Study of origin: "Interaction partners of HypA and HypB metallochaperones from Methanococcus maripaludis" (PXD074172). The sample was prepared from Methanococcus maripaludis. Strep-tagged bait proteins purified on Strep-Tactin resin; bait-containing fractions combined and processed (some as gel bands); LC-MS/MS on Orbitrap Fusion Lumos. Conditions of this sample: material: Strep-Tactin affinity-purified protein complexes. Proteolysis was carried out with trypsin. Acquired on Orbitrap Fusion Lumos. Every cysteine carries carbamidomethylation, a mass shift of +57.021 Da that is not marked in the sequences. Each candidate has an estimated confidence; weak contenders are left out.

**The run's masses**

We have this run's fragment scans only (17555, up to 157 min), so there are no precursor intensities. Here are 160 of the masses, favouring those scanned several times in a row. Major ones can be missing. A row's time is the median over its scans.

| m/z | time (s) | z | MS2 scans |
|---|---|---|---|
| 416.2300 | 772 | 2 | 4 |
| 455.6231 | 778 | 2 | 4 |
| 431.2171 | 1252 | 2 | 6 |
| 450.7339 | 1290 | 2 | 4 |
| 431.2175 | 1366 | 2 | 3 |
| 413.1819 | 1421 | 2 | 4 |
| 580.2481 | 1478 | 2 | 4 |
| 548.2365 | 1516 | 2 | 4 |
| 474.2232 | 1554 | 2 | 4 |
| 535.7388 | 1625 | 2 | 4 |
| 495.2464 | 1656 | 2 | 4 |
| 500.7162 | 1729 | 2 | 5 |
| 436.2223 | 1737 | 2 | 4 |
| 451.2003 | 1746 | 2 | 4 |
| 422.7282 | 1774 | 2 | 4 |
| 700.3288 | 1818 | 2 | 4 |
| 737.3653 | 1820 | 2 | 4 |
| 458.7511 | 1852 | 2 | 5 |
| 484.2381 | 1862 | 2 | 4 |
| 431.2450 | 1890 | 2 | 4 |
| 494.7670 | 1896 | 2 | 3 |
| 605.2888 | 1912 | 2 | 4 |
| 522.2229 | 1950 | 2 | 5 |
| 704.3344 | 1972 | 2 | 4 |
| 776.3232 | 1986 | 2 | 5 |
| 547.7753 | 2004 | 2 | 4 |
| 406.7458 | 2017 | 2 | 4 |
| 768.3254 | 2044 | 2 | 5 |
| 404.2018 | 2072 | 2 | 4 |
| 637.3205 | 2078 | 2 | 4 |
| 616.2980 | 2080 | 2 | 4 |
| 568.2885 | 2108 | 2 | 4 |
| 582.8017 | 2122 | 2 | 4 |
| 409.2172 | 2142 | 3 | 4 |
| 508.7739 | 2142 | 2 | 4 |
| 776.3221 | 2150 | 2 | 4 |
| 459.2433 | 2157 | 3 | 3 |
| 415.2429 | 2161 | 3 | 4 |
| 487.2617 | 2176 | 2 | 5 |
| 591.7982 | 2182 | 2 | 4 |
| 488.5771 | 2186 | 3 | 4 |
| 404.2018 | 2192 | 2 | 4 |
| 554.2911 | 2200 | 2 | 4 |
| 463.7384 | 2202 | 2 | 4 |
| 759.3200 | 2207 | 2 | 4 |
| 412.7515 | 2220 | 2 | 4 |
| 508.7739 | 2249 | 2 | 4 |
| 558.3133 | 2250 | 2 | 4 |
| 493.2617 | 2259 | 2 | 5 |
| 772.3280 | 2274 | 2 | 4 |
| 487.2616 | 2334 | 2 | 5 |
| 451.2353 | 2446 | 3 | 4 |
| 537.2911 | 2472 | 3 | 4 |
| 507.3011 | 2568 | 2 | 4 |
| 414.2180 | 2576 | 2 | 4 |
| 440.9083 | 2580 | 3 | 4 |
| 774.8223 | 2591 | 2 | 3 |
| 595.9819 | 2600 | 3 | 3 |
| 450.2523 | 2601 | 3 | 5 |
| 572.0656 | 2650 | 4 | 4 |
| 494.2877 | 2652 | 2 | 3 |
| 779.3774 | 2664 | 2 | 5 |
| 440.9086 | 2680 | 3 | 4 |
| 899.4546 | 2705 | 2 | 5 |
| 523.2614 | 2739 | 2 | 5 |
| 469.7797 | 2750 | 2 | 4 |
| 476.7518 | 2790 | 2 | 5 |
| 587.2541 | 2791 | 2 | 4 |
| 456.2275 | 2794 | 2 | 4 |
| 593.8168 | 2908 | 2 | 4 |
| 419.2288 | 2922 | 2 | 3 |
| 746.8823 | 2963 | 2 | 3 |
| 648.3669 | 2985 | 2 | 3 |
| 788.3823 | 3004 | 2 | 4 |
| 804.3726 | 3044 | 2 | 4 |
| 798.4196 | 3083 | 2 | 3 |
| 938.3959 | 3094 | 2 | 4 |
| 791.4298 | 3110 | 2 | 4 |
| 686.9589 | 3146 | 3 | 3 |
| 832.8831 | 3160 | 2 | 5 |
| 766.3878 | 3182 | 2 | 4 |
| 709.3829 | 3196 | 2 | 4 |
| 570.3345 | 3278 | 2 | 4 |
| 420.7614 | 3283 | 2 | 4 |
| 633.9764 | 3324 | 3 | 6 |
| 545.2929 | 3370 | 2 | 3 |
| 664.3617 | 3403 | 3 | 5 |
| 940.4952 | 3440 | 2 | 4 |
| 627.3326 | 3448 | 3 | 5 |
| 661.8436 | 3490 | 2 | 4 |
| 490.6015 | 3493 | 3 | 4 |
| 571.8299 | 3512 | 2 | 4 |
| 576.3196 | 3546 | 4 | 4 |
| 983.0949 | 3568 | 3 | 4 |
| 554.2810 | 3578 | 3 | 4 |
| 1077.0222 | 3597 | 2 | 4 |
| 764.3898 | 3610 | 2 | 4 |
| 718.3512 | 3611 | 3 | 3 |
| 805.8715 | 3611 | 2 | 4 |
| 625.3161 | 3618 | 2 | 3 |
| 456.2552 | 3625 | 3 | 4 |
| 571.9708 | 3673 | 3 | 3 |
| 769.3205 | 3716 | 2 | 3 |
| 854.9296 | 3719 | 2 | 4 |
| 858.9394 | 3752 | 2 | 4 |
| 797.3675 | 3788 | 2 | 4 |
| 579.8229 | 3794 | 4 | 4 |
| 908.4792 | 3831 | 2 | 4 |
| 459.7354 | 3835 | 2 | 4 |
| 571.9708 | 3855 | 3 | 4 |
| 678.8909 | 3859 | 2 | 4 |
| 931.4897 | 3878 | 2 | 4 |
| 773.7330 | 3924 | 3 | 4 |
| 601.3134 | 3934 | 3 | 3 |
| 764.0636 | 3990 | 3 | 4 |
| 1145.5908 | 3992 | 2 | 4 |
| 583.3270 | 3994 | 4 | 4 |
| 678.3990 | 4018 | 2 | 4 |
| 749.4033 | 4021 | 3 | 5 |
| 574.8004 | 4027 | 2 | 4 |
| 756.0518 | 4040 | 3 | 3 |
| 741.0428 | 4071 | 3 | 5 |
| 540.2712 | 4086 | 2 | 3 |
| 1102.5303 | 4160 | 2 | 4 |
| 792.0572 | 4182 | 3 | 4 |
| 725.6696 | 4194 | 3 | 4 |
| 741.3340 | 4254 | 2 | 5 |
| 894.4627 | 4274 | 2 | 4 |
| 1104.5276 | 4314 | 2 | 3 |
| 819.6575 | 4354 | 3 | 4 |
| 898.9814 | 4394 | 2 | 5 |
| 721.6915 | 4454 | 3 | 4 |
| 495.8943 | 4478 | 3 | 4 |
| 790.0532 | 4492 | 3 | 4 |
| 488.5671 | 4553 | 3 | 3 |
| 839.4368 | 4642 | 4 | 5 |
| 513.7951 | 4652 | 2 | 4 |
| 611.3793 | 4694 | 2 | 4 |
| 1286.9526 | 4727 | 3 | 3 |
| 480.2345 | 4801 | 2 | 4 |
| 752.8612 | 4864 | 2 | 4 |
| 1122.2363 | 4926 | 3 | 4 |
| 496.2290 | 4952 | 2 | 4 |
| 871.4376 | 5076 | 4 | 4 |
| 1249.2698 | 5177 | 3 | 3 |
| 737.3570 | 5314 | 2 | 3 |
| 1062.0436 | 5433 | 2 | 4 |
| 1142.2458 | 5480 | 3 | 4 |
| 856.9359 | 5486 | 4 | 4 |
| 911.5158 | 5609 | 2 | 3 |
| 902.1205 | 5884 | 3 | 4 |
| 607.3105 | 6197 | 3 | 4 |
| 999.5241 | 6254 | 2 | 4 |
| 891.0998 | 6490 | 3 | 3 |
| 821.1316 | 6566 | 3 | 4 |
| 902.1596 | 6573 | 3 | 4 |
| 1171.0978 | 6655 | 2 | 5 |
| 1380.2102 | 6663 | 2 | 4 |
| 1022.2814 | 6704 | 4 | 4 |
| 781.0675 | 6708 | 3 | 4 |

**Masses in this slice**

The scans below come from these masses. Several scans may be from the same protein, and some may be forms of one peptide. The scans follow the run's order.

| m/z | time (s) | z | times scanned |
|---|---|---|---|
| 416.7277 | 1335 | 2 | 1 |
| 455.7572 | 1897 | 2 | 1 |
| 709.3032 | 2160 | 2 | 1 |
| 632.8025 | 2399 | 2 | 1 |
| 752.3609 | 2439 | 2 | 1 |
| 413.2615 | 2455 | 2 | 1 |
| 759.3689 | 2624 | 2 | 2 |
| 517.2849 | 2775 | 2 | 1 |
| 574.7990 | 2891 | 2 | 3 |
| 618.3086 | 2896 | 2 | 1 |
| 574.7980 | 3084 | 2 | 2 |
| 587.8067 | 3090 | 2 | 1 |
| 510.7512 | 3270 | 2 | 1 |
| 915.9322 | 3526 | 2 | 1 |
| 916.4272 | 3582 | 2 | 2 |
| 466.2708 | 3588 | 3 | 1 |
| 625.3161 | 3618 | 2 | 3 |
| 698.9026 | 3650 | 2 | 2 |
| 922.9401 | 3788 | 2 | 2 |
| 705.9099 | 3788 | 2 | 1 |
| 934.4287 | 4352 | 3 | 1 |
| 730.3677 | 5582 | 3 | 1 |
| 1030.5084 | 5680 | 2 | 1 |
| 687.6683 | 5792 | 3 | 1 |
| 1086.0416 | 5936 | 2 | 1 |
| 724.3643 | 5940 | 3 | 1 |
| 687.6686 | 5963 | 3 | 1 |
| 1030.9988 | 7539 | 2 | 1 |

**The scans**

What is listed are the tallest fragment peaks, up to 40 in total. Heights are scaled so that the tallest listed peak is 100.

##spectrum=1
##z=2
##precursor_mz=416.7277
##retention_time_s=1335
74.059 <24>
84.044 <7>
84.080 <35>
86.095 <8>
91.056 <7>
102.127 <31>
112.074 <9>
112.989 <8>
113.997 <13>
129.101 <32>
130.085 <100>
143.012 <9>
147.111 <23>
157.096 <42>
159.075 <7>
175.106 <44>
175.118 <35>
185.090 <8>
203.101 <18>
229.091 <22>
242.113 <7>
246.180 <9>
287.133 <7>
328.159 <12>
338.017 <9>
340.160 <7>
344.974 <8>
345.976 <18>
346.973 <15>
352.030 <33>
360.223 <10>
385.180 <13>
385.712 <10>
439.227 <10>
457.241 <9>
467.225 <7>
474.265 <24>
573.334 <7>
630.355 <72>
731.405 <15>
Top hit: TTGVNNVK, 99%
Source protein: F420-dependent formate dehydrogenase 1 subunit alpha (fdhA1, Q6LXQ1)
Annotation: 130.085 -> y1-NH3, 630.355 -> y6, 175.106 -> a2, 157.096 -> int(GV), 84.080 -> K-NH3 immonium, 129.101 -> y1-H2O, 74.059 -> a1, 474.265 -> y4, 147.111 -> y1, 229.091 -> int(NN), 203.101 -> b2, 731.405 -> y7, 385.180 -> int(GVNN), 328.159 -> int(VNN), 360.223 -> y3, 457.241 -> y4-NH3, 246.180 -> y2, 185.090 -> b2-H2O, 242.113 -> b3-H2O, 159.075 -> int(TG), 573.334 -> y5

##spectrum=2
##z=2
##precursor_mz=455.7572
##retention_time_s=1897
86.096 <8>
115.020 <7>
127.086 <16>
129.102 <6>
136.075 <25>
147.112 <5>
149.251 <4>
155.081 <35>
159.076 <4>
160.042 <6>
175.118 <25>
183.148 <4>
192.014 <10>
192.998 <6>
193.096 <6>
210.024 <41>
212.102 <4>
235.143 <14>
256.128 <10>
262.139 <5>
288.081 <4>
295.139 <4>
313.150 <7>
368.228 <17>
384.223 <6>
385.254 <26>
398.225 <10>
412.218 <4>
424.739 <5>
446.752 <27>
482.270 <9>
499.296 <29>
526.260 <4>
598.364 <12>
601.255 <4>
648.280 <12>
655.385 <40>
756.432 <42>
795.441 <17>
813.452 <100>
Top hit: PGTGVNPLR, 99%
Source protein: F420-dependent formate dehydrogenase 1 subunit alpha (fdhA1, Q6LXQ1) (or a close relative)
Annotation: 813.452 -> y8, 756.432 -> y7, 655.385 -> y6, 155.081 -> b2, 499.296 -> y4, 446.752 -> prec-H2O++, 385.254 -> y3, 175.118 -> y1, 795.441 -> y8-H2O, 368.228 -> y3-NH3, 127.086 -> a2, 598.364 -> y5, 256.128 -> b3, 398.225 -> y8-H2O++, 482.270 -> y4-NH3, 86.096 -> L/I immonium, 313.150 -> b4, 384.223 -> a5, 295.139 -> b4-H2O, 159.076 -> int(GT), 412.218 -> b5, 526.260 -> b6, 212.102 -> int(NP)

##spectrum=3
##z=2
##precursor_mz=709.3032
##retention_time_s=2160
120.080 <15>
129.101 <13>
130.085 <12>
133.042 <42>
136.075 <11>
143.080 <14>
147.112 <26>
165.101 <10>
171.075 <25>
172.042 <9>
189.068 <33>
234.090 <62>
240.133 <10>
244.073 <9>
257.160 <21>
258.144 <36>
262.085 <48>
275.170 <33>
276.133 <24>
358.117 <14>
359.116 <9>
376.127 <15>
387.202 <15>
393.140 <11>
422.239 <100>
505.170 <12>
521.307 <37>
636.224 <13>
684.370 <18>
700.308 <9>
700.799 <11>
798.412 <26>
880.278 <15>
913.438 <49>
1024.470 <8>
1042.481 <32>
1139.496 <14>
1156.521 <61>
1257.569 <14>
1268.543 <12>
Top hit: CTNEDNYVFQK, 99%
Source protein: F420-dependent formate dehydrogenase 1 subunit alpha (fdhA1, Q6LXQ1)
Annotation: 422.239 -> y3, 234.090 -> a2, 1156.521 -> y9, 913.438 -> y7, 262.085 -> b2, 133.042 -> a1, 521.307 -> y4, 258.144 -> y2-NH3, 275.170 -> y2, 1042.481 -> y8, 798.412 -> y6, 147.112 -> y1, 276.133 -> int(FQ), 257.160 -> y2-H2O, 684.370 -> y5, 120.080 -> F immonium, 376.127 -> b3, 880.278 -> b7-NH3, 358.117 -> b3-H2O, 1257.569 -> y10, 1139.496 -> y9-NH3, 129.101 -> y1-H2O, 130.085 -> y1-NH3, 505.170 -> b4, 393.140 -> int(DNY), 136.075 -> Y immonium, 244.073 -> b2-H2O, 359.116 -> int(NED), 1024.470 -> y8-H2O

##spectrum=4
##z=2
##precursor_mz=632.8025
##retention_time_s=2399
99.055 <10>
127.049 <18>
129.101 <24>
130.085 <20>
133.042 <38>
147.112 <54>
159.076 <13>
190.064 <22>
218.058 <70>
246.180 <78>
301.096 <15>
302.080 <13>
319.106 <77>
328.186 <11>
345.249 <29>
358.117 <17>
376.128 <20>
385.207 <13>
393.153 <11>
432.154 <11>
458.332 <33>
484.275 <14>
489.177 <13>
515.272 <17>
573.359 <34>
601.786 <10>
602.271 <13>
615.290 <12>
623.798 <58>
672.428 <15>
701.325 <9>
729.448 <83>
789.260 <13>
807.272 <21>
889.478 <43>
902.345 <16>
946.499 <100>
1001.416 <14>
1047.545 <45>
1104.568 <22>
Top hit: CGTGCGVDLVVK, 99%
Source protein: F420-dependent formate dehydrogenase 1 subunit alpha (fdhA1, Q6LXQ1)
Annotation: 946.499 -> y9, 729.448 -> y7, 246.180 -> y2, 319.106 -> b3, 218.058 -> b2, 623.798 -> prec-H2O++, 147.112 -> y1, 1047.545 -> y10, 889.478 -> y8, 133.042 -> a1, 573.359 -> y5, 458.332 -> y4, 345.249 -> y3, 129.101 -> y1-H2O, 190.064 -> a2, 1104.568 -> y11, 807.272 -> b8, 376.128 -> b4, 130.085 -> y1-NH3, 515.272 -> y10-H2O++, 358.117 -> b4-H2O, 902.345 -> b9-H2O, 672.428 -> y6, 301.096 -> b3-H2O, 1001.416 -> b10-H2O, 385.207 -> int(GVDL), 789.260 -> b8-H2O, 159.076 -> int(GT), 328.186 -> int(VDL), 432.154 -> int(CGVD)

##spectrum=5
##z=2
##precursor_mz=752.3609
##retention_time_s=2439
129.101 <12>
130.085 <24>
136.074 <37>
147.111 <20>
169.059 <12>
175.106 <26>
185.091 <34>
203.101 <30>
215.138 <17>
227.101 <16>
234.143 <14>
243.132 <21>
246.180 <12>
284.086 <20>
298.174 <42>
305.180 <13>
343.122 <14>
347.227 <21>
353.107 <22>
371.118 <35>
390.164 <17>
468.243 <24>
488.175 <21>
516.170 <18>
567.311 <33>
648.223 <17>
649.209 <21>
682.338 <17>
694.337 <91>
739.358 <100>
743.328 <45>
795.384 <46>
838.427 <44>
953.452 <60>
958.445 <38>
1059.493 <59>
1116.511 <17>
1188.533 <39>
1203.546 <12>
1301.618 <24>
Top hit: TTLETYTPEYASK, 99%
Source protein: F420-dependent formate dehydrogenase 1 subunit alpha (fdhA1, Q6LXQ1)
Annotation: 694.337 -> y6, 1059.493 -> y9, 795.384 -> y7, 298.174 -> b3-H2O, 1188.533 -> y10, 958.445 -> y8, 136.074 -> Y immonium, 185.091 -> b2-H2O, 203.101 -> b2, 175.106 -> a2, 1301.618 -> y11, 130.085 -> y1-NH3, 468.243 -> y4, 243.132 -> int(LE), 147.111 -> y1, 390.164 -> int(PEY), 215.138 -> int(TL), 227.101 -> int(PE), 234.143 -> y2, 305.180 -> y3, 129.101 -> y1-H2O

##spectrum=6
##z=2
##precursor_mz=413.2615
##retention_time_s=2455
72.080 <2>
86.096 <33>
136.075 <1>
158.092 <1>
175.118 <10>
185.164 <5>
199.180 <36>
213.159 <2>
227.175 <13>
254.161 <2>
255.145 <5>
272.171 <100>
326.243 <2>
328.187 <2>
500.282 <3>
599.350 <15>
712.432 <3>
Top hit: IIVIDPR, 99%
Source protein: F420-dependent formate dehydrogenase 1 subunit alpha (fdhA1, Q6LXQ1)
Annotation: 272.171 -> y2, 199.180 -> a2, 86.096 -> L/I immonium, 599.350 -> y5, 227.175 -> b2, 175.118 -> y1, 255.145 -> y2-NH3, 185.164 -> int(IV-CO), 712.432 -> y6, 500.282 -> y4, 213.159 -> int(IV), 254.161 -> y2-H2O, 72.080 -> V immonium, 326.243 -> b3, 328.187 -> int(VID), 158.092 -> y1-NH3

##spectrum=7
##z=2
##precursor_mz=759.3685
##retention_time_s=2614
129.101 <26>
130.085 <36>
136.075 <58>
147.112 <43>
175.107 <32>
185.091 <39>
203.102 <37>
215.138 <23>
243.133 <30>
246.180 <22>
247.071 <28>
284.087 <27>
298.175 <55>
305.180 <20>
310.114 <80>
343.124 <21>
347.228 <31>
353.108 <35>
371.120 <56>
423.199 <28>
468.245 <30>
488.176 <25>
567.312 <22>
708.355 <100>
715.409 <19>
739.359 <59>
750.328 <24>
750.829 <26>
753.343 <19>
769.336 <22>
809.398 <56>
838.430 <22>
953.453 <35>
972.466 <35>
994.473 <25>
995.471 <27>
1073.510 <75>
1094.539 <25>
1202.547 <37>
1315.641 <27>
Compared with scan 5, the neutral mass is about 14.02 Da heavier. Shared peaks include scan 5's b2, y1, y3 and y4. Shifted by that mass: that scan's y6 to 708.355, y7 to 809.398, y8 to 972.466, y9 to 1073.510, y10 to 1202.547.
Top hit: TTLETYTPE(me)YASK, 90%
Source protein: F420-dependent formate dehydrogenase 1 subunit alpha (fdhA1, Q6LXQ1)
Annotation: 708.355 -> y6, 1073.510 -> y9, 136.075 -> Y immonium, 809.398 -> y7, 298.175 -> b3-H2O, 147.112 -> y1, 185.091 -> b2-H2O, 203.102 -> b2, 1202.547 -> y10, 130.085 -> y1-NH3, 972.466 -> y8, 175.107 -> a2, 468.245 -> y4, 243.133 -> int(LE), 1315.641 -> y11, 129.101 -> y1-H2O, 215.138 -> int(TL), 305.180 -> y3

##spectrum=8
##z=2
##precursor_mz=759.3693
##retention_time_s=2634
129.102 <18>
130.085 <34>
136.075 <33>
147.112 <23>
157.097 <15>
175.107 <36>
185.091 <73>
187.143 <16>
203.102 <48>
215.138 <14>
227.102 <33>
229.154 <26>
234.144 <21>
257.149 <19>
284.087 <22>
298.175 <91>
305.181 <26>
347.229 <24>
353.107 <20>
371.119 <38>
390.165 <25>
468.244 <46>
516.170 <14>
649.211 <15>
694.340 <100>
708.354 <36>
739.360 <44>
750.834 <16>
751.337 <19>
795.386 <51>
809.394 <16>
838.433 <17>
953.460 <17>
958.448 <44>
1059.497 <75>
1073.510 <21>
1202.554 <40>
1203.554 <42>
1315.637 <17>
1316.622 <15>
The same precursor as scan 7 and at about the same time. A modification may sit on another residue here, which would move the fragments between the two sites. Recurring here: that scan's b2, y1, y3, y4, y10 and y11.
Top hit: TTLE(me)TYTPEYASK, 90%
Source protein: F420-dependent formate dehydrogenase 1 subunit alpha (fdhA1, Q6LXQ1)
Annotation: 694.340 -> y6, 298.175 -> b3-H2O, 1059.497 -> y9, 185.091 -> b2-H2O, 795.386 -> y7, 203.102 -> b2, 468.244 -> y4, 958.448 -> y8, 1203.554 -> y10 isotope, 1202.554 -> y10, 175.107 -> a2, 130.085 -> y1-NH3, 227.102 -> int(PE), 136.075 -> Y immonium, 305.181 -> y3, 229.154 -> int(LE(me)-CO), 390.165 -> int(PEY), 147.112 -> y1, 234.144 -> y2, 257.149 -> int(LE(me)), 129.102 -> y1-H2O, 1315.637 -> y11, 187.143 -> int(TL-CO), 215.138 -> int(TL)

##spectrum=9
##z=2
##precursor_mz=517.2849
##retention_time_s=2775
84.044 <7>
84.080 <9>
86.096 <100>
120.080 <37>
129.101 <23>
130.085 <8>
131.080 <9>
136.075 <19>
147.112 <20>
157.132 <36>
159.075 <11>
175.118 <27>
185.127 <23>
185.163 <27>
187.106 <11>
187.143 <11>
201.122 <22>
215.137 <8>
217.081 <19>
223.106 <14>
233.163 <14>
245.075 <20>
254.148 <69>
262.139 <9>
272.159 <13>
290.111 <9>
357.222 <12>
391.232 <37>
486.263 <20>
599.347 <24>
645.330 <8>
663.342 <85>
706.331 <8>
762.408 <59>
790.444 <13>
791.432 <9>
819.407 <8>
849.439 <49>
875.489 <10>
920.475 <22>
Top hit: GTLVGTNPFK, 99%
Source protein: F420-dependent formate dehydrogenase 1 subunit alpha (fdhA1, Q6LXQ1)
Annotation: 86.096 -> L/I immonium, 663.342 -> y6, 254.148 -> b3-H2O, 762.408 -> y7, 120.080 -> F immonium, 391.232 -> y3, 129.101 -> y1-H2O, 147.112 -> y1, 272.159 -> b3, 187.143 -> int(TL-CO), 159.075 -> b2, 875.489 -> y8, 131.080 -> a2, 84.080 -> K-NH3 immonium, 645.330 -> y6-H2O, 130.085 -> y1-NH3, 215.137 -> int(TL)

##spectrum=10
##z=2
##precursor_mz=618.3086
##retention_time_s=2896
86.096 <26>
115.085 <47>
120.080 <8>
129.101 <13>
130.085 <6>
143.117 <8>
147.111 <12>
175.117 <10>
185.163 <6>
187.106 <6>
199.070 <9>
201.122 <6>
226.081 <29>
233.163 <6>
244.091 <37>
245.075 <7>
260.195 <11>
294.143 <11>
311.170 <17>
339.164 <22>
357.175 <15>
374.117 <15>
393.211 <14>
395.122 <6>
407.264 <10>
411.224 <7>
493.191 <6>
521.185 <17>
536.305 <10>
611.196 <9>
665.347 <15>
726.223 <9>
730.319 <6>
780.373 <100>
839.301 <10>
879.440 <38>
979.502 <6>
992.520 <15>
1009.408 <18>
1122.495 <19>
Top hit: ENLVDEEFIK, 99%
Source protein: F420-dependent formate dehydrogenase 1 subunit alpha (fdhA1, Q6LXQ1)
Annotation: 780.373 -> y6, 879.440 -> y7, 244.091 -> b2, 226.081 -> b2-H2O, 86.096 -> L/I immonium, 339.164 -> b3-H2O, 521.185 -> int(DEEF), 357.175 -> b3, 374.117 -> int(DEE), 665.347 -> y5, 992.520 -> y8, 129.101 -> y1-H2O, 147.111 -> y1, 260.195 -> y2, 536.305 -> y4, 407.264 -> y3, 120.080 -> F immonium, 245.075 -> int(DE), 130.085 -> y1-NH3

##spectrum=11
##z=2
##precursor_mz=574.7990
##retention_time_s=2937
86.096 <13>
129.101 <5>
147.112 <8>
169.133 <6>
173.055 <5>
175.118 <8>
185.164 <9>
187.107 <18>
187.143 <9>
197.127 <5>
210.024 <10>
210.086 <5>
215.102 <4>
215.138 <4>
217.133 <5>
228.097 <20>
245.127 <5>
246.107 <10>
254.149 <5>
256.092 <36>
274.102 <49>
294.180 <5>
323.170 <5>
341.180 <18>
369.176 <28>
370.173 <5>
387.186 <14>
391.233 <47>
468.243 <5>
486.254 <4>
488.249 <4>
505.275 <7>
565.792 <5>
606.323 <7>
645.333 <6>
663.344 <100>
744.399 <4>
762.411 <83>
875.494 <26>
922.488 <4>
Relative to scan 9, this peptide measures about 115.03 Da heavier. Recurring here: that scan's y1, y3, y6, y7 and y8. Shifted by that mass: scan 9's b2 to 274.102 (b3 here), b3 to 387.186 (b4 here).
Top hit: DGTLVGTNPFK, 99%
Source protein: F420-dependent formate dehydrogenase 1 subunit alpha (fdhA1, Q6LXQ1)
Annotation: 663.344 -> y6, 762.411 -> y7, 274.102 -> b3, 391.233 -> y3, 256.092 -> b3-H2O, 369.176 -> b4-H2O, 875.494 -> y8, 387.186 -> b4, 86.096 -> L/I immonium, 246.107 -> a3, 187.143 -> int(TL-CO), 147.112 -> y1, 606.323 -> y5, 505.275 -> y4, 645.333 -> y6-H2O, 294.180 -> y2, 245.127 -> int(PF), 468.243 -> b5-H2O, 129.101 -> y1-H2O, 370.173 -> int(GTNP), 565.792 -> prec-H2O++, 323.170 -> y6-H2O++, 217.133 -> int(PF-CO), 173.055 -> b2, 197.127 -> int(TL-H2O), 215.138 -> int(TL), 486.254 -> b5, 744.399 -> y7-H2O, 488.249 -> y4-NH3

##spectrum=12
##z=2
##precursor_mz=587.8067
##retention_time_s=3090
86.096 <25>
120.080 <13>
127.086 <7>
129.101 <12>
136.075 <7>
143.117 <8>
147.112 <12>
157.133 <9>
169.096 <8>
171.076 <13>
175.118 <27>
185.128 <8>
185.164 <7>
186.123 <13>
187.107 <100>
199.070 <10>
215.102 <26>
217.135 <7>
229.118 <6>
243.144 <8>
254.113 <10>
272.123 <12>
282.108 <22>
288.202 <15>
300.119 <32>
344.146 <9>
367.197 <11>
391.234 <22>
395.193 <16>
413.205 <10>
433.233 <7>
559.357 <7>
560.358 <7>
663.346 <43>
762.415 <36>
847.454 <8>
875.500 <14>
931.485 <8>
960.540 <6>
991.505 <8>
Relative to scan 11, this peptide measures about 26.02 Da heavier. Recurring here: that scan's y1, y3, y6, y7 and y8. Moved by the same mass: scan 11's b2 to 199.070, b3 to 300.119, b4 to 413.205.
Top hit: (+26)-DGTLVGTNPFK, 80%
Source protein: F420-dependent formate dehydrogenase 1 subunit alpha (fdhA1, Q6LXQ1), if the peptide is right
Annotation: 663.346 -> y6, 762.415 -> y7, 300.119 -> b3, 86.096 -> L/I immonium, 282.108 -> b3-H2O, 391.234 -> y3, 395.193 -> b4-H2O, 875.500 -> y8, 120.080 -> F immonium, 171.076 -> a2, 272.123 -> a3, 147.112 -> y1, 129.101 -> y1-H2O, 413.205 -> b4, 199.070 -> b2

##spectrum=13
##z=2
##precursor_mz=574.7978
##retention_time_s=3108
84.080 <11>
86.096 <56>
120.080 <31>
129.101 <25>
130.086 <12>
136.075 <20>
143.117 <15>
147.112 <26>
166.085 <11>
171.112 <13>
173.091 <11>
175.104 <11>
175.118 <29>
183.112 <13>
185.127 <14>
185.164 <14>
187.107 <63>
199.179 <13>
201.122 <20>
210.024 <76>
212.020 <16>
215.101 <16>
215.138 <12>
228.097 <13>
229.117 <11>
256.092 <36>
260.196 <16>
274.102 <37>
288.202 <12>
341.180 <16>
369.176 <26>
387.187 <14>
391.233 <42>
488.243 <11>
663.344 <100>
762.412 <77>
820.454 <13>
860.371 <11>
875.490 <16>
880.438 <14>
The same precursor as scan 11, but 3 min later. The peaks in common include scan 11's b3, b4, y1, y3, y6, y7 and y8.
Top hit: DGTLVGTNPFK, 99%
Source protein: F420-dependent formate dehydrogenase 1 subunit alpha (fdhA1, Q6LXQ1)
Annotation: 663.344 -> y6, 762.412 -> y7, 86.096 -> L/I immonium, 391.233 -> y3, 274.102 -> b3, 256.092 -> b3-H2O, 120.080 -> F immonium, 147.112 -> y1, 369.176 -> b4-H2O, 129.101 -> y1-H2O, 875.490 -> y8, 387.187 -> b4, 130.086 -> y1-NH3, 215.138 -> int(TL), 84.080 -> K-NH3 immonium

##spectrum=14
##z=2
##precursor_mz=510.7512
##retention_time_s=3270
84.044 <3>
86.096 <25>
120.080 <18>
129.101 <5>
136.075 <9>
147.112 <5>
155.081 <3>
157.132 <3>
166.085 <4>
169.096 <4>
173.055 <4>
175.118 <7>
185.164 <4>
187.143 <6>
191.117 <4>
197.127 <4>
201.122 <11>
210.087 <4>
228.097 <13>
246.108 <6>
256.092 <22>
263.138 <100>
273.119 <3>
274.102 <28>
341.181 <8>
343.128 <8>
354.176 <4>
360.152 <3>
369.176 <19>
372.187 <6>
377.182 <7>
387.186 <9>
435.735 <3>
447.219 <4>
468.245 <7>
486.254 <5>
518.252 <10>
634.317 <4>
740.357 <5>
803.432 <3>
Relative to scan 13, this peptide measures about 128.09 Da lighter. The peaks in common include scan 13's b3 and b4. Moved by the same mass: that scan's y3 to 263.138 (y2 here), y7 to 634.317 (y6 here).
Top hit: DGTLVGTNPF, 99%
Source protein: F420-dependent formate dehydrogenase 1 subunit alpha (fdhA1, Q6LXQ1)
Annotation: 263.138 -> y2, 274.102 -> b3, 86.096 -> L/I immonium, 256.092 -> b3-H2O, 369.176 -> b4-H2O, 120.080 -> F immonium, 387.186 -> b4, 468.245 -> b5-H2O, 377.182 -> y3, 246.108 -> a3, 372.187 -> int(VGTN), 486.254 -> b5, 740.357 -> b8-H2O, 634.317 -> y6, 166.085 -> y1, 173.055 -> b2, 273.119 -> int(GTN), 360.152 -> y3-NH3

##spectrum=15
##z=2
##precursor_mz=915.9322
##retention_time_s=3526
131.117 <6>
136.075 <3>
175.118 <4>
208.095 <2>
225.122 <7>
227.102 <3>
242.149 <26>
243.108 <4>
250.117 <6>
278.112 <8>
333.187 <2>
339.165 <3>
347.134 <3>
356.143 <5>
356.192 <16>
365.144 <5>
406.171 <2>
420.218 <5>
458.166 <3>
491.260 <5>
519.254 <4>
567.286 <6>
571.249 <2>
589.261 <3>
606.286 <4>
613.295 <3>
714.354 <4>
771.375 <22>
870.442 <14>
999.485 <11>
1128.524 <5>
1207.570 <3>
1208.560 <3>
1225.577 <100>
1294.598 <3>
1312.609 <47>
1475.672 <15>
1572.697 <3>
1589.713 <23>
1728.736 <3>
Top hit: LQNYSPEEVGFFSSAR, 99%
Source protein: F420-dependent formate dehydrogenase 1 subunit alpha (fdhA1, Q6LXQ1)
Annotation: 1225.577 -> y11, 1312.609 -> y12, 242.149 -> b2, 1589.713 -> y14, 771.375 -> y7, 356.192 -> b3, 1475.672 -> y13, 870.442 -> y8, 999.485 -> y9, 278.112 -> int(NY), 225.122 -> b2-NH3, 567.286 -> y5, 250.117 -> int(NY-CO), 356.143 -> int(PEE), 420.218 -> y4, 491.260 -> a4, 1128.524 -> y10, 365.144 -> int(NYS), 243.108 -> int(QN), 175.118 -> y1, 519.254 -> b4, 714.354 -> y6, 606.286 -> b5, 339.165 -> b3-NH3, 347.134 -> int(NYS-H2O), 1208.560 -> y11-NH3, 1207.570 -> y11-H2O, 613.295 -> y11++, 1572.697 -> y14-NH3, 1294.598 -> y12-H2O, 136.075 -> Y immonium, 227.102 -> int(PE), 589.261 -> b5-NH3, 333.187 -> y3, 406.171 -> int(QNY)

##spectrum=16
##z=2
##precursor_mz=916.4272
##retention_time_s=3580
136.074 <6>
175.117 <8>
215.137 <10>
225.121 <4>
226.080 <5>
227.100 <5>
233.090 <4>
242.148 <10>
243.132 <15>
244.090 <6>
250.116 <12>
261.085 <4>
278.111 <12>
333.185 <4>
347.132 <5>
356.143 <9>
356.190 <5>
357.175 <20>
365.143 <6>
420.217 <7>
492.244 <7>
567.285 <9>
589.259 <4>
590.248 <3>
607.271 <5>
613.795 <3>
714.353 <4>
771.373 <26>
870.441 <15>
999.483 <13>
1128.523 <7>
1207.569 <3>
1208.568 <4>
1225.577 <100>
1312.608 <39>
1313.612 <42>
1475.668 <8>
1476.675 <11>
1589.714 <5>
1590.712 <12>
Against scan 15, this peptide measures about 0.99 Da heavier. Shared peaks include that scan's y7, y8, y9, y10, y11, y12, y13 and y14. Moved by the same mass: scan 15's b2 to 243.132, b3 to 357.175, b5 to 607.271.
Top hit: LQ(deam)NYSPEEVGFFSSAR, 70% or LQN(deam)YSPEEVGFFSSAR, 25%
Same sequence; the site is what is uncertain.
Source protein: F420-dependent formate dehydrogenase 1 subunit alpha (fdhA1, Q6LXQ1)
Annotation (top candidate): 1225.577 -> y11, 1313.612 -> y12 isotope, 1312.608 -> y12, 771.373 -> y7, 357.175 -> b3, 243.132 -> b2, 870.441 -> y8, 999.483 -> y9, 250.116 -> int(NY-CO), 278.111 -> int(NY), 1476.675 -> y13 isotope, 215.137 -> a2, 567.285 -> y5, 356.143 -> int(PEE), 1475.668 -> y13, 175.117 -> y1, 420.217 -> y4, 1128.523 -> y10, 365.143 -> int(NYS), 136.074 -> Y immonium, 244.090 -> int(Q(deam)N), 1589.714 -> y14, 347.132 -> int(NYS-H2O), 227.100 -> int(PE), 607.271 -> b5, 1208.568 -> y11-H2O isotope, 714.353 -> y6, 333.185 -> y3, 589.259 -> b5-H2O, 225.121 -> b2-H2O, 1207.569 -> y11-H2O

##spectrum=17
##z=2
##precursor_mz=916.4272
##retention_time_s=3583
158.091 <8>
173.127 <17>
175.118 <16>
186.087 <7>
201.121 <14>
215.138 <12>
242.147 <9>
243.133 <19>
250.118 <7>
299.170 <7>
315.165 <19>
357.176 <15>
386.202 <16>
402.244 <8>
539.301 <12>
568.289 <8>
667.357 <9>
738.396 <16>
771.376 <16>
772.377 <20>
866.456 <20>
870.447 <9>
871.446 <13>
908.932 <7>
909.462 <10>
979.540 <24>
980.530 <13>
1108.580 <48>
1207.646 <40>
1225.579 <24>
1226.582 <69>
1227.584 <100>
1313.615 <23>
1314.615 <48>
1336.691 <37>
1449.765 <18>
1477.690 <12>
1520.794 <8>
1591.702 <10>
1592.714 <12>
Against scan 15, this peptide measures about 0.99 Da heavier. Shared peaks include that scan's y1, y7, y8 and y11. Moved by the same mass: that scan's b2 to 243.133, b3 to 357.176.
Top hit: LQ(deam)NYSPEEVGFFSSAR, 70% or LQN(deam)YSPEEVGFFSSAR, 10%
Same sequence; the site is what is uncertain.
Source protein: F420-dependent formate dehydrogenase 1 subunit alpha (fdhA1, Q6LXQ1), if the peptide is right
Annotation (top candidate): 1225.579 -> y11, 243.133 -> b2, 175.118 -> y1, 771.376 -> y7, 357.176 -> b3, 215.138 -> a2, 870.447 -> y8, 158.091 -> y1-NH3

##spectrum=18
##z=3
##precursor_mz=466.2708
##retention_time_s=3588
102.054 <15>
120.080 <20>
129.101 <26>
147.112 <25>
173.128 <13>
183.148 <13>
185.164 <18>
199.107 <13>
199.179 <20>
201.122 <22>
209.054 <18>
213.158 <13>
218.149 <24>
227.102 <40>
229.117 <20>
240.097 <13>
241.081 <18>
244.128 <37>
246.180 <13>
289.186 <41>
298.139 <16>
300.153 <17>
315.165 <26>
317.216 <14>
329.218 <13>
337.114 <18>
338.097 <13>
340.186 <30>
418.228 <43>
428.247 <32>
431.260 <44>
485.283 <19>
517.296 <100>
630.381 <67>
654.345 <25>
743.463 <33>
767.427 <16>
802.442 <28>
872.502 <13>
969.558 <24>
Top hit: LSGVAPELIVEAAK, 99%
Source protein: F420-dependent formate dehydrogenase 1 subunit alpha (fdhA1, Q6LXQ1)
Annotation: 517.296 -> y5, 630.381 -> y6, 418.228 -> y4, 289.186 -> y3, 227.102 -> int(PE), 244.128 -> int(SGV), 743.463 -> y7, 428.247 -> b5, 340.186 -> int(PEL), 315.165 -> int(SGVA), 129.101 -> y1-H2O, 147.112 -> y1, 654.345 -> b7, 218.149 -> y2, 969.558 -> y9, 201.122 -> b2, 229.117 -> int(VE), 485.283 -> y9++, 185.164 -> int(IV-CO), 300.153 -> int(VEA), 767.427 -> b8, 298.139 -> int(APE), 102.054 -> E immonium, 199.107 -> int(PE-CO), 872.502 -> y8, 173.128 -> a2, 213.158 -> int(IV)

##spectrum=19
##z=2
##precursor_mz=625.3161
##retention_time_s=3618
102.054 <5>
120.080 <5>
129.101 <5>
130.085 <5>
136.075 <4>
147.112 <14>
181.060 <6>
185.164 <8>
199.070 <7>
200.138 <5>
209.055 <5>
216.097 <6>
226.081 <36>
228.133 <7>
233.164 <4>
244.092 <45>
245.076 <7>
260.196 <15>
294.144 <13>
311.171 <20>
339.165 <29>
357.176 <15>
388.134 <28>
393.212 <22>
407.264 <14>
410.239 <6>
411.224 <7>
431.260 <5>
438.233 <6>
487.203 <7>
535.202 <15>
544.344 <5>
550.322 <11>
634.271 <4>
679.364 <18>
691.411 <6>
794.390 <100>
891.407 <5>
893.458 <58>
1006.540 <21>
Compared with scan 10, this peptide measures about 14.02 Da heavier. The peaks in common include that scan's b2, b3, y1, y2 and y3. Moved by the same mass: scan 10's y4 to 550.322, y5 to 679.364, y6 to 794.390, y7 to 893.458, y8 to 1006.540.
Top hit: ENLVDEE(me)FIK, 85%
Source protein: F420-dependent formate dehydrogenase 1 subunit alpha (fdhA1, Q6LXQ1)
Annotation: 794.390 -> y6, 893.458 -> y7, 244.092 -> b2, 226.081 -> b2-H2O, 339.165 -> b3-H2O, 388.134 -> int(DEE(me)), 1006.540 -> y8, 679.364 -> y5, 357.176 -> b3, 535.202 -> int(DEE(me)F), 260.196 -> y2, 147.112 -> y1, 407.264 -> y3, 550.322 -> y4, 487.203 -> int(VDEE(me)), 228.133 -> int(NL), 245.076 -> int(DE), 216.097 -> a2, 438.233 -> b4-H2O, 200.138 -> int(NL-CO), 130.085 -> y1-NH3, 120.080 -> F immonium, 129.101 -> y1-H2O, 102.054 -> a1

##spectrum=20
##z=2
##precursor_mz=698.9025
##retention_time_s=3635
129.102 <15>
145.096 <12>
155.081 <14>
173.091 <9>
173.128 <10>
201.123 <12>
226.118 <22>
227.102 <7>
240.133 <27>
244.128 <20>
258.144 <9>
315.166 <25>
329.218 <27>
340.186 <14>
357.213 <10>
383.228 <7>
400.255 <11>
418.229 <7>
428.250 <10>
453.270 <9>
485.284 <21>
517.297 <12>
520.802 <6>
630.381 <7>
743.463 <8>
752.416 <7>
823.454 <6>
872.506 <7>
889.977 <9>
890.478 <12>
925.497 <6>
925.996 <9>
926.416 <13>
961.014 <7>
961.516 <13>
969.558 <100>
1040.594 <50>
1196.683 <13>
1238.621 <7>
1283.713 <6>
Same neutral mass as scan 18, at another charge. Recurring here: that scan's b5, y4, y5, y6, y7, y8, y9 and y9++.
Top hit: LSGVAPELIVEAAK, 99%
Source protein: F420-dependent formate dehydrogenase 1 subunit alpha (fdhA1, Q6LXQ1)
Annotation: 969.558 -> y9, 1040.594 -> y10, 329.218 -> a4, 240.133 -> b3-H2O, 315.166 -> int(SGVA), 226.118 -> int(SGV-H2O), 485.284 -> y9++, 244.128 -> int(SGV), 129.102 -> y1-H2O, 340.186 -> int(PEL), 1196.683 -> y12, 201.123 -> b2, 517.297 -> y5, 400.255 -> a5, 357.213 -> b4, 428.250 -> b5, 173.128 -> a2, 258.144 -> b3, 453.270 -> int(PELI), 743.463 -> y7, 418.229 -> y4, 227.102 -> int(PE), 872.506 -> y8, 630.381 -> y6, 1283.713 -> y13, 520.802 -> y10++

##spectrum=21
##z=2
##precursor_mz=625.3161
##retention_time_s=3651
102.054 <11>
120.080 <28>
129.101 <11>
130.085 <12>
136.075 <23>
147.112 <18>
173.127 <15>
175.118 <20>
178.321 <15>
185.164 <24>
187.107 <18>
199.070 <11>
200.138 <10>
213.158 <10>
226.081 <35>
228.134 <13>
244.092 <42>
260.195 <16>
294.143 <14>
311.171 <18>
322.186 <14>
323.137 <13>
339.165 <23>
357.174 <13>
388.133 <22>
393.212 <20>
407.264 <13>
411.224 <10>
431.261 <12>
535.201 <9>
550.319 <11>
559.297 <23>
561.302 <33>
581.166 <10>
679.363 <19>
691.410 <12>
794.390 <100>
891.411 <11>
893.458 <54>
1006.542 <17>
The same precursor as scan 19. The peaks in common include that scan's y1, y2, y3, y4, y5, y6, y7 and y8.
Top hit: ENLVDEE(me)FIK, 85%
Source protein: F420-dependent formate dehydrogenase 1 subunit alpha (fdhA1, Q6LXQ1)
Annotation: 794.390 -> y6, 893.458 -> y7, 244.092 -> b2, 226.081 -> b2-H2O, 120.080 -> F immonium, 185.164 -> int(LV-CO), 339.165 -> b3-H2O, 388.133 -> int(DEE(me)), 679.363 -> y5, 147.112 -> y1, 1006.542 -> y8, 260.195 -> y2, 357.174 -> b3, 407.264 -> y3, 228.134 -> int(NL), 130.085 -> y1-NH3, 102.054 -> a1, 129.101 -> y1-H2O, 550.319 -> y4, 200.138 -> int(NL-CO), 213.158 -> int(LV), 535.201 -> int(DEE(me)F)

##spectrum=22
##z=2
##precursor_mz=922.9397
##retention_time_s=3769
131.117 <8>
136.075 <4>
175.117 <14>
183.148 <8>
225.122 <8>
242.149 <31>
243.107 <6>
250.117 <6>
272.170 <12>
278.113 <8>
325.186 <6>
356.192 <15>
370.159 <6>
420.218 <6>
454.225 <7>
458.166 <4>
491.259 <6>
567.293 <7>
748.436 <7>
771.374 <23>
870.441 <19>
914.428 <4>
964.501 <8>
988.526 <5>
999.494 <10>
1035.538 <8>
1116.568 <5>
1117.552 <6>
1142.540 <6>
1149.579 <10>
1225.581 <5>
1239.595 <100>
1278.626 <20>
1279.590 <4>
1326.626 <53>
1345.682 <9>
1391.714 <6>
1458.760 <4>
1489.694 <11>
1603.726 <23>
Against scan 15, the neutral mass is about 14.02 Da heavier. Recurring here: that scan's b2, b3, y1, y4, y7, y8 and y9. Shifted by that mass: scan 15's y10 to 1142.540, y11 to 1239.595, y12 to 1326.626, y13 to 1489.694, y14 to 1603.726.
Top hit: LQNYSPE(me)EVGFFSSAR, 80% or LQNYSPEE(me)VGFFSSAR, 5%
Same sequence; the site is what is uncertain.
Source protein: F420-dependent formate dehydrogenase 1 subunit alpha (fdhA1, Q6LXQ1)
Annotation (top candidate): 1239.595 -> y11, 1326.626 -> y12, 242.149 -> b2, 1603.726 -> y14, 771.374 -> y7, 870.441 -> y8, 356.192 -> b3, 175.117 -> y1, 1489.694 -> y13, 999.494 -> y9, 225.122 -> b2-NH3, 278.113 -> int(NY), 250.117 -> int(NY-CO), 370.159 -> int(PE(me)E), 1142.540 -> y10, 243.107 -> int(QN), 420.218 -> y4, 914.428 -> prec-NH3++, 136.075 -> Y immonium

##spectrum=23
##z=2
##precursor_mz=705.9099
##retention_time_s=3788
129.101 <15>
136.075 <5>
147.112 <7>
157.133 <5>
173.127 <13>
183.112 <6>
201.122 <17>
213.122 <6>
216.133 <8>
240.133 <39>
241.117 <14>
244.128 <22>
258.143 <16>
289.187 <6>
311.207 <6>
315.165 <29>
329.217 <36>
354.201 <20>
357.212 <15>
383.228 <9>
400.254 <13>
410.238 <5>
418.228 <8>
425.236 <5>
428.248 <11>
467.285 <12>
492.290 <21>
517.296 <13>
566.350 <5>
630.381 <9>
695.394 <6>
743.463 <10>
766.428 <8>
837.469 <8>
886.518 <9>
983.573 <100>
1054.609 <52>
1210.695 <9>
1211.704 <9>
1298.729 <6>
Compared with scan 18, the neutral mass is about 14.01 Da heavier. Shared peaks include that scan's b2, b5, y1, y3, y4, y5, y6 and y7. Moved by the same mass, divided by the ion's charge: that scan's y8 to 886.518, y9 to 983.573, y9++ to 492.290.
Top hit: LSGVAPE(me)LIVEAAK, 90%
Source protein: F420-dependent formate dehydrogenase 1 subunit alpha (fdhA1, Q6LXQ1)
Annotation: 983.573 -> y9, 1054.609 -> y10, 240.133 -> b3-H2O, 329.217 -> a4, 315.165 -> int(SGVA), 244.128 -> int(SGV), 492.290 -> y9++, 354.201 -> int(PE(me)L), 201.122 -> b2, 258.143 -> b3, 129.101 -> y1-H2O, 357.212 -> b4, 241.117 -> int(PE(me)), 517.296 -> y5, 400.254 -> a5, 173.127 -> a2, 467.285 -> int(PE(me)LI), 428.248 -> b5, 743.463 -> y7, 630.381 -> y6, 1211.704 -> y12 isotope, 886.518 -> y8, 1210.695 -> y12, 418.228 -> y4, 147.112 -> y1, 183.112 -> b2-H2O, 213.122 -> int(PE(me)-CO), 289.187 -> y3, 695.394 -> int(PE(me)LIVE), 425.236 -> int(APE(me)L), 410.238 -> b5-H2O, 566.350 -> int(PE(me)LIV)

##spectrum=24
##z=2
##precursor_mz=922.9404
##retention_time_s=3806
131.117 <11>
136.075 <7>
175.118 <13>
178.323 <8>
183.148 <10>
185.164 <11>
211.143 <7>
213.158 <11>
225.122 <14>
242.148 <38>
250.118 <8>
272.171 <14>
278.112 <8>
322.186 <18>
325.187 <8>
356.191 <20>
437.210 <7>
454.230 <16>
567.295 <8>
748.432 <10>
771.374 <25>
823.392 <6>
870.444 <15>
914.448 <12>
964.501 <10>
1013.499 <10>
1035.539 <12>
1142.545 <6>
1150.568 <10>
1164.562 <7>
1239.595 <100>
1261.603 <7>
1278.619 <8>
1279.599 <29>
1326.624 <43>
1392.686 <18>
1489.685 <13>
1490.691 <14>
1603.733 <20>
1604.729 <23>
Compared with scan 15, this peptide measures about 14.02 Da heavier. The peaks in common include scan 15's b2, b3, y1, y7 and y8. Moved by the same mass: that scan's y9 to 1013.499, y10 to 1142.545, y11 to 1239.595, y12 to 1326.624, y13 to 1489.685.
Top hit: LQNYSPEE(me)VGFFSSAR, 85%
Source protein: F420-dependent formate dehydrogenase 1 subunit alpha (fdhA1, Q6LXQ1)
Annotation: 1239.595 -> y11, 1326.624 -> y12, 242.148 -> b2, 771.374 -> y7, 1604.729 -> y14 isotope, 1603.733 -> y14, 356.191 -> b3, 870.444 -> y8, 1490.691 -> y13 isotope, 225.122 -> b2-NH3, 1489.685 -> y13, 175.118 -> y1, 1013.499 -> y9, 250.118 -> int(NY-CO), 278.112 -> int(NY), 136.075 -> Y immonium, 1142.545 -> y10

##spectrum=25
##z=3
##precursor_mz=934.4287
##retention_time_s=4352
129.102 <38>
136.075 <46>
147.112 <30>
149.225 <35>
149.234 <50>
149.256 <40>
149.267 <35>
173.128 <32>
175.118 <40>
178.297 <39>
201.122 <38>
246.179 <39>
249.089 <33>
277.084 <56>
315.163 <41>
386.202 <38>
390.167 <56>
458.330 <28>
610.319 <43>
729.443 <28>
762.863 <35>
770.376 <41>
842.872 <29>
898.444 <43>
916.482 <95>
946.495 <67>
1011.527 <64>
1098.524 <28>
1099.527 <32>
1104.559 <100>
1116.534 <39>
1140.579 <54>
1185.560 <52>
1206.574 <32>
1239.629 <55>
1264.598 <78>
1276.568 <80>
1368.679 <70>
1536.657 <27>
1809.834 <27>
Top hit: M(ox)ELDFIHTICPYCGTGCGVDLVVK as its M+1 isotope, 99%
Source protein: F420-dependent formate dehydrogenase 1 subunit alpha (fdhA1, Q6LXQ1)
Annotation: 1104.559 -> y11, 1276.568 -> b10, 1264.598 -> y12, 946.495 -> y9, 390.167 -> b3, 277.084 -> b2, 136.075 -> Y immonium, 1116.534 -> b9, 246.179 -> y2, 129.102 -> y1-H2O, 762.863 -> y14++, 249.089 -> a2, 1099.527 -> b9-H2O isotope, 173.128 -> y3++, 147.112 -> y1, 842.872 -> y15++, 729.443 -> y7, 1098.524 -> b9-H2O, 458.330 -> y4, 1536.657 -> b12

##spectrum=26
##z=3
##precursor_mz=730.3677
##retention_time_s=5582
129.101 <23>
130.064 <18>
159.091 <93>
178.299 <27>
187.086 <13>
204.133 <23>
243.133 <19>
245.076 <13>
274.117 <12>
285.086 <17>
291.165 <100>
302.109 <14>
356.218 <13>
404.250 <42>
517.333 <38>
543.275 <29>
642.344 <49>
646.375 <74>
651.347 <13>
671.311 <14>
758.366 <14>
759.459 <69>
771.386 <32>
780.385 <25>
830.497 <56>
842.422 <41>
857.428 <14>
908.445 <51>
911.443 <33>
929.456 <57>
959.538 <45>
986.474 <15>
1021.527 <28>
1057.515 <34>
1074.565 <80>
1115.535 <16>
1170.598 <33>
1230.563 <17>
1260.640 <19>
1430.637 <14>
Top hit: KN(deam)GELVEASWDEALELISGK, 80% or KN(deam)GELVEASWDEAIELISGK, 10%
The sequence fits with Ile and with Leu.
Source protein: F420-dependent formate dehydrogenase 1 subunit alpha (fdhA1, Q6LXQ1)
Annotation (top candidate): 291.165 -> y3, 159.091 -> W immonium, 1074.565 -> y10, 646.375 -> y6, 759.459 -> y7, 929.456 -> b9, 830.497 -> y8, 642.344 -> b6, 959.538 -> y9, 404.250 -> y4, 842.422 -> b8, 517.333 -> y5, 911.443 -> b9-H2O, 771.386 -> b7, 543.275 -> b5, 204.133 -> y2, 129.101 -> y1-H2O, 1260.640 -> y11, 243.133 -> int(EL), 1230.563 -> b11, 1115.535 -> b10, 1430.637 -> b13, 356.218 -> int(LEL), 245.076 -> int(DE), 274.117 -> int(SW)

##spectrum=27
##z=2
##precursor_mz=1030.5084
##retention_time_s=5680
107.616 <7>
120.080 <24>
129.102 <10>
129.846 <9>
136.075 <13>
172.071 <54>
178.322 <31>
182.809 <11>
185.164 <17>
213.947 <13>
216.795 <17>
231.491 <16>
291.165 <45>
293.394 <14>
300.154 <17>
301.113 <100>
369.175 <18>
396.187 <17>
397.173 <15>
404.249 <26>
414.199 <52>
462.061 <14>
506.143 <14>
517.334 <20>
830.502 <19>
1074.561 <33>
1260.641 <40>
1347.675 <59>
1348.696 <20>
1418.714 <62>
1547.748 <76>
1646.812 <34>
Top hit: NGELVEASWDEALELISGK, 85% or NGELVEASWDEAIELISGK, 15%
The sequence fits with Ile and with Leu.
Source protein: F420-dependent formate dehydrogenase 1 subunit alpha (fdhA1, Q6LXQ1)
Annotation (top candidate): 301.113 -> b3, 1547.748 -> y14, 1418.714 -> y13, 1347.675 -> y12, 172.071 -> b2, 414.199 -> b4, 291.165 -> y3, 1260.641 -> y11, 1646.812 -> y15, 1074.561 -> y10, 404.249 -> y4, 517.334 -> y5, 830.502 -> y8, 300.154 -> int(GEL), 396.187 -> b4-H2O, 397.173 -> b4-NH3, 129.102 -> y1-H2O

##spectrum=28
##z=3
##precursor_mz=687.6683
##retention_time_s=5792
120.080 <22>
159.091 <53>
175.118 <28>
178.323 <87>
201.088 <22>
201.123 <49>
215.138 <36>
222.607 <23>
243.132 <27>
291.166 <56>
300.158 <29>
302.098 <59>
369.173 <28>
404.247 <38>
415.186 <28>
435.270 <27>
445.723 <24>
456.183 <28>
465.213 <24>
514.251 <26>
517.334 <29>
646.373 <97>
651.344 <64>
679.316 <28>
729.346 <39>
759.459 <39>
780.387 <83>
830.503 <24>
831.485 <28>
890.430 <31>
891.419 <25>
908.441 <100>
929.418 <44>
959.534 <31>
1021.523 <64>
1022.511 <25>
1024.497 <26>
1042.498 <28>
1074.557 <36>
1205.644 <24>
Against scan 27, the neutral mass is about 0.98 Da heavier. Shared peaks include that scan's y3, y4, y5, y8 and y10. Shifted by that mass: that scan's b3 to 302.098, b4 to 415.186.
Top hit: N(deam)GELVEASWDEALELISGK, 80% or N(deam)GELVEASWDEAIELISGK, 10%
The sequence fits with Ile and with Leu.
Source protein: F420-dependent formate dehydrogenase 1 subunit alpha (fdhA1, Q6LXQ1)
Annotation (top candidate): 646.373 -> y6, 302.098 -> b3, 291.166 -> y3, 159.091 -> W immonium, 759.459 -> y7, 404.247 -> y4, 1074.557 -> y10, 959.534 -> y9, 517.334 -> y5, 415.186 -> b4, 514.251 -> b5, 830.503 -> y8

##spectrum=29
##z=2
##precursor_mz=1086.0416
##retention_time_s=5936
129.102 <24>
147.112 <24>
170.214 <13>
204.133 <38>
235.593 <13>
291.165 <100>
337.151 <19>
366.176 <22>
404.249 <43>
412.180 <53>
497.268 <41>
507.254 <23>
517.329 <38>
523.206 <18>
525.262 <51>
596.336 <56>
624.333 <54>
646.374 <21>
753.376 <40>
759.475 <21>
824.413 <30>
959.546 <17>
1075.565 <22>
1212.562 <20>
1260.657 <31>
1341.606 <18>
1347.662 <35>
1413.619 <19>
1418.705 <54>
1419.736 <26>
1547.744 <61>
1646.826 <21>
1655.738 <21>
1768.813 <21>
Against scan 27, this peptide measures about 111.07 Da heavier. Recurring here: scan 27's y3, y4, y5, y11, y12, y13, y14 and y15. Moved by the same mass: scan 27's b3 to 412.180 (b4 here), b4 to 525.262 (b5 here).
Top hit: KN(-nh3)GELVEASWDEALELISGK, 60% or KN(-nh3)GELVEASWDEAIELISGK, 10%
The sequence fits with Ile and with Leu.
Source protein: F420-dependent formate dehydrogenase 1 subunit alpha (fdhA1, Q6LXQ1), if the peptide is right
Annotation (top candidate): 291.165 -> y3, 1547.744 -> y14, 596.336 -> a6, 1418.705 -> y13, 624.333 -> b6, 412.180 -> b4, 525.262 -> b5, 404.249 -> y4, 497.268 -> a5, 753.376 -> b7, 517.329 -> y5, 204.133 -> y2, 1347.662 -> y12, 1260.657 -> y11, 824.413 -> b8, 129.102 -> y1-H2O, 147.112 -> y1, 507.254 -> b5-H2O, 1646.826 -> y15, 646.374 -> y6, 1212.562 -> b11, 1341.606 -> b12, 959.546 -> y9

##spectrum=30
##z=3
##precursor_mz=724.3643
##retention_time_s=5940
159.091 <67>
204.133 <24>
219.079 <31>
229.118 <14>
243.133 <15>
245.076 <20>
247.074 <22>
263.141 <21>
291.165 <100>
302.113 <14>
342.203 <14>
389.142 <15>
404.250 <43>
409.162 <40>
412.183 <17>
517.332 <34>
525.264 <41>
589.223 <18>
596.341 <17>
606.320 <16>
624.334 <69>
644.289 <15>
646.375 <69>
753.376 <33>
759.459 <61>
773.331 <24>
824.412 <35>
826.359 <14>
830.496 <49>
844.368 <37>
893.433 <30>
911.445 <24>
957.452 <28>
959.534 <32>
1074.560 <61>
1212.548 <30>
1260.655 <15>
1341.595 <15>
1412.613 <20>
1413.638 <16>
Relative to scan 27, the neutral mass is about 111.07 Da heavier. The peaks in common include that scan's y3, y4, y5, y8, y10 and y11. Shifted by that mass: that scan's b3 to 412.183 (b4 here), b4 to 525.264 (b5 here).
Top hit: KN(-nh3)GELVEASWDEALELISGK, 60% or KN(-nh3)GELVEASWDEAIELISGK, 10%
The sequence fits with Ile and with Leu.
Source protein: F420-dependent formate dehydrogenase 1 subunit alpha (fdhA1, Q6LXQ1), if the peptide is right
Annotation (top candidate): 291.165 -> y3, 624.334 -> b6, 646.375 -> y6, 159.091 -> W immonium, 759.459 -> y7, 1074.560 -> y10, 830.496 -> y8, 404.250 -> y4, 525.264 -> b5, 824.412 -> b8, 517.332 -> y5, 753.376 -> b7, 959.534 -> y9, 1212.548 -> b11, 893.433 -> b9-H2O, 911.445 -> b9, 204.133 -> y2, 245.076 -> int(DE), 412.183 -> b4, 596.341 -> a6, 606.320 -> b6-H2O, 243.133 -> int(EL), 389.142 -> int(SWD), 1260.655 -> y11, 1341.595 -> b12, 342.203 -> int(ELV), 302.113 -> int(WD), 229.118 -> int(VE)

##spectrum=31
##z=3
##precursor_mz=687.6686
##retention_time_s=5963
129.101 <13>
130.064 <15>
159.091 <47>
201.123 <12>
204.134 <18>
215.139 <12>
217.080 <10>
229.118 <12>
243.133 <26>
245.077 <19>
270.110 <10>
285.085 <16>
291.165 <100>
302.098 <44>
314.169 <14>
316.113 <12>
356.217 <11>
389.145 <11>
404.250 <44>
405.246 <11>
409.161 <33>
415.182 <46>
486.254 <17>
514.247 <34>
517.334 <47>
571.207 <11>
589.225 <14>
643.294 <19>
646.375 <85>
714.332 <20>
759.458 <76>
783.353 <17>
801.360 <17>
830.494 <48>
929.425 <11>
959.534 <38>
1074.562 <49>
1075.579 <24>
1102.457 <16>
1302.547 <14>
Against scan 27, the neutral mass is about 0.98 Da heavier. Recurring here: scan 27's y3, y4, y5, y8 and y10. Shifted by that mass: that scan's b3 to 302.098, b4 to 415.182.
Top hit: N(deam)GELVEASWDEALELISGK, 85% or N(deam)GELVEASWDEAIELISGK, 10%
The sequence fits with Ile and with Leu.
Source protein: F420-dependent formate dehydrogenase 1 subunit alpha (fdhA1, Q6LXQ1)
Annotation (top candidate): 291.165 -> y3, 646.375 -> y6, 759.458 -> y7, 1074.562 -> y10, 830.494 -> y8, 159.091 -> W immonium, 517.334 -> y5, 415.182 -> b4, 404.250 -> y4, 302.098 -> b3, 959.534 -> y9, 514.247 -> b5, 243.133 -> int(EL), 714.332 -> b7, 245.077 -> int(DE), 643.294 -> b6, 204.134 -> y2, 486.254 -> a5, 783.353 -> b8-H2O, 801.360 -> b8, 1102.457 -> b10, 314.169 -> int(EAL), 1302.547 -> b12, 129.101 -> y1-H2O, 201.123 -> int(IS), 215.139 -> int(EL-CO), 316.113 -> int(DEA), 229.118 -> int(VE), 356.217 -> int(LEL), 389.145 -> int(SWD), 217.080 -> int(DE-CO)

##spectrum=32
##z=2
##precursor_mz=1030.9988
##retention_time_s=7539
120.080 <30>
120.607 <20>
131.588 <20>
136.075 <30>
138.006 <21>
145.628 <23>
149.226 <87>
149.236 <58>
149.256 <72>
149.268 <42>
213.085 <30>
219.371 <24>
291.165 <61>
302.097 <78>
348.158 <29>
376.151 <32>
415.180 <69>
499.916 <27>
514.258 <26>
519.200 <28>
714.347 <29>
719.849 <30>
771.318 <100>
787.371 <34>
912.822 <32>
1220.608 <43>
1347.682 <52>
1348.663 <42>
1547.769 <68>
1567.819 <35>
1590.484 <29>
Same neutral mass as scan 31, at another charge, but 26 min later. Shared peaks include that scan's b3, b4, b5 and y3.
Top hit: N(deam)GELVEASWDEALELISGK, 70% or N(deam)GELVEASWDEAIELISGK, 10%
The sequence fits with Ile and with Leu.
Source protein: F420-dependent formate dehydrogenase 1 subunit alpha (fdhA1, Q6LXQ1), if the peptide is right
Annotation (top candidate): 302.097 -> b3, 415.180 -> b4, 1547.769 -> y14, 291.165 -> y3, 1347.682 -> y12, 514.258 -> b5

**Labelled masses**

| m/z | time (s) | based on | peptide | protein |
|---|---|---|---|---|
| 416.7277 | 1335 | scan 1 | TTGVNNVK | fdhA1 |
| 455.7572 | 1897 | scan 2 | PGTGVNPLR | fdhA1 (or a close relative) |
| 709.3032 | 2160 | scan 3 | CTNEDNYVFQK | fdhA1 |
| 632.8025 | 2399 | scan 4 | CGTGCGVDLVVK | fdhA1 |
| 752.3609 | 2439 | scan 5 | TTLETYTPEYASK | fdhA1 |
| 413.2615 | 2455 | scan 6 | IIVIDPR | fdhA1 |
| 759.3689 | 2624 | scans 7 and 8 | TTLE(me)TYTPEYASK | fdhA1 |
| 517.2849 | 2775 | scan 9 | GTLVGTNPFK | fdhA1 |
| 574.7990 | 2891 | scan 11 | DGTLVGTNPFK | fdhA1 |
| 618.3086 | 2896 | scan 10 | ENLVDEEFIK | fdhA1 |
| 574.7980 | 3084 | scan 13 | DGTLVGTNPFK | fdhA1 |
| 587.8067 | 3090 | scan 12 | (+26)-DGTLVGTNPFK (uncertain) | fdhA1, if the peptide is right |
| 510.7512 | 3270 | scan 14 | DGTLVGTNPF | fdhA1 |
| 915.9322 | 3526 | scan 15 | LQNYSPEEVGFFSSAR | fdhA1 |
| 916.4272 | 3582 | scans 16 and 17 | LQ(deam)NYSPEEVGFFSSAR (uncertain) | fdhA1, if the peptide is right |
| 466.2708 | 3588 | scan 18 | LSGVAPELIVEAAK | fdhA1 |
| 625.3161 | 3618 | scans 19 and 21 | ENLVDEE(me)FIK | fdhA1 |
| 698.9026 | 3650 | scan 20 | LSGVAPELIVEAAK | fdhA1 |
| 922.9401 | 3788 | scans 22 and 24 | LQNYSPEE(me)VGFFSSAR | fdhA1 |
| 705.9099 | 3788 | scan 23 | LSGVAPE(me)LIVEAAK | fdhA1 |
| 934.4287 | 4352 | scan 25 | M(ox)ELDFIHTICPYCGTGCGVDLVVK as its M+1 isotope | fdhA1 |
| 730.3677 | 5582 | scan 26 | KN(deam)GELVEASWDEALELISGK (I or L uncertain) | fdhA1 |
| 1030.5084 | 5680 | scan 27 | NGELVEASWDEALELISGK | fdhA1 |
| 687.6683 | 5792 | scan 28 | N(deam)GELVEASWDEALELISGK (I or L uncertain) | fdhA1 |
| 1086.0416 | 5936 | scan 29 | KN(-nh3)GELVEASWDEALELISGK (uncertain) | fdhA1, if the peptide is right |
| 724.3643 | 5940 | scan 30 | KN(-nh3)GELVEASWDEALELISGK (uncertain) | fdhA1, if the peptide is right |
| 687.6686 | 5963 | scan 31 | N(deam)GELVEASWDEALELISGK | fdhA1 |
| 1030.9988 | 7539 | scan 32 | N(deam)GELVEASWDEALELISGK (uncertain) | fdhA1, if the peptide is right |

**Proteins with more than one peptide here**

- Scans 1, 2, 3, 4, 5, 6, 7, 8, 9, 10, 11, 13, 14, 15, 16, 18, 19, 20, 21, 22, 23, 24, 25, 26, 27, 28 and 31: 15 peptides of F420-dependent formate dehydrogenase 1 subunit alpha (fdhA1, Q6LXQ1). These scans cover residues 1-35, 68-114, 190-196, 229-238, 249-275, 295-302 and 317-325 of its 674 residues. 1 of the peptides could also come from a close relative. Scans 12, 17, 29, 30 and 32 may belong here too.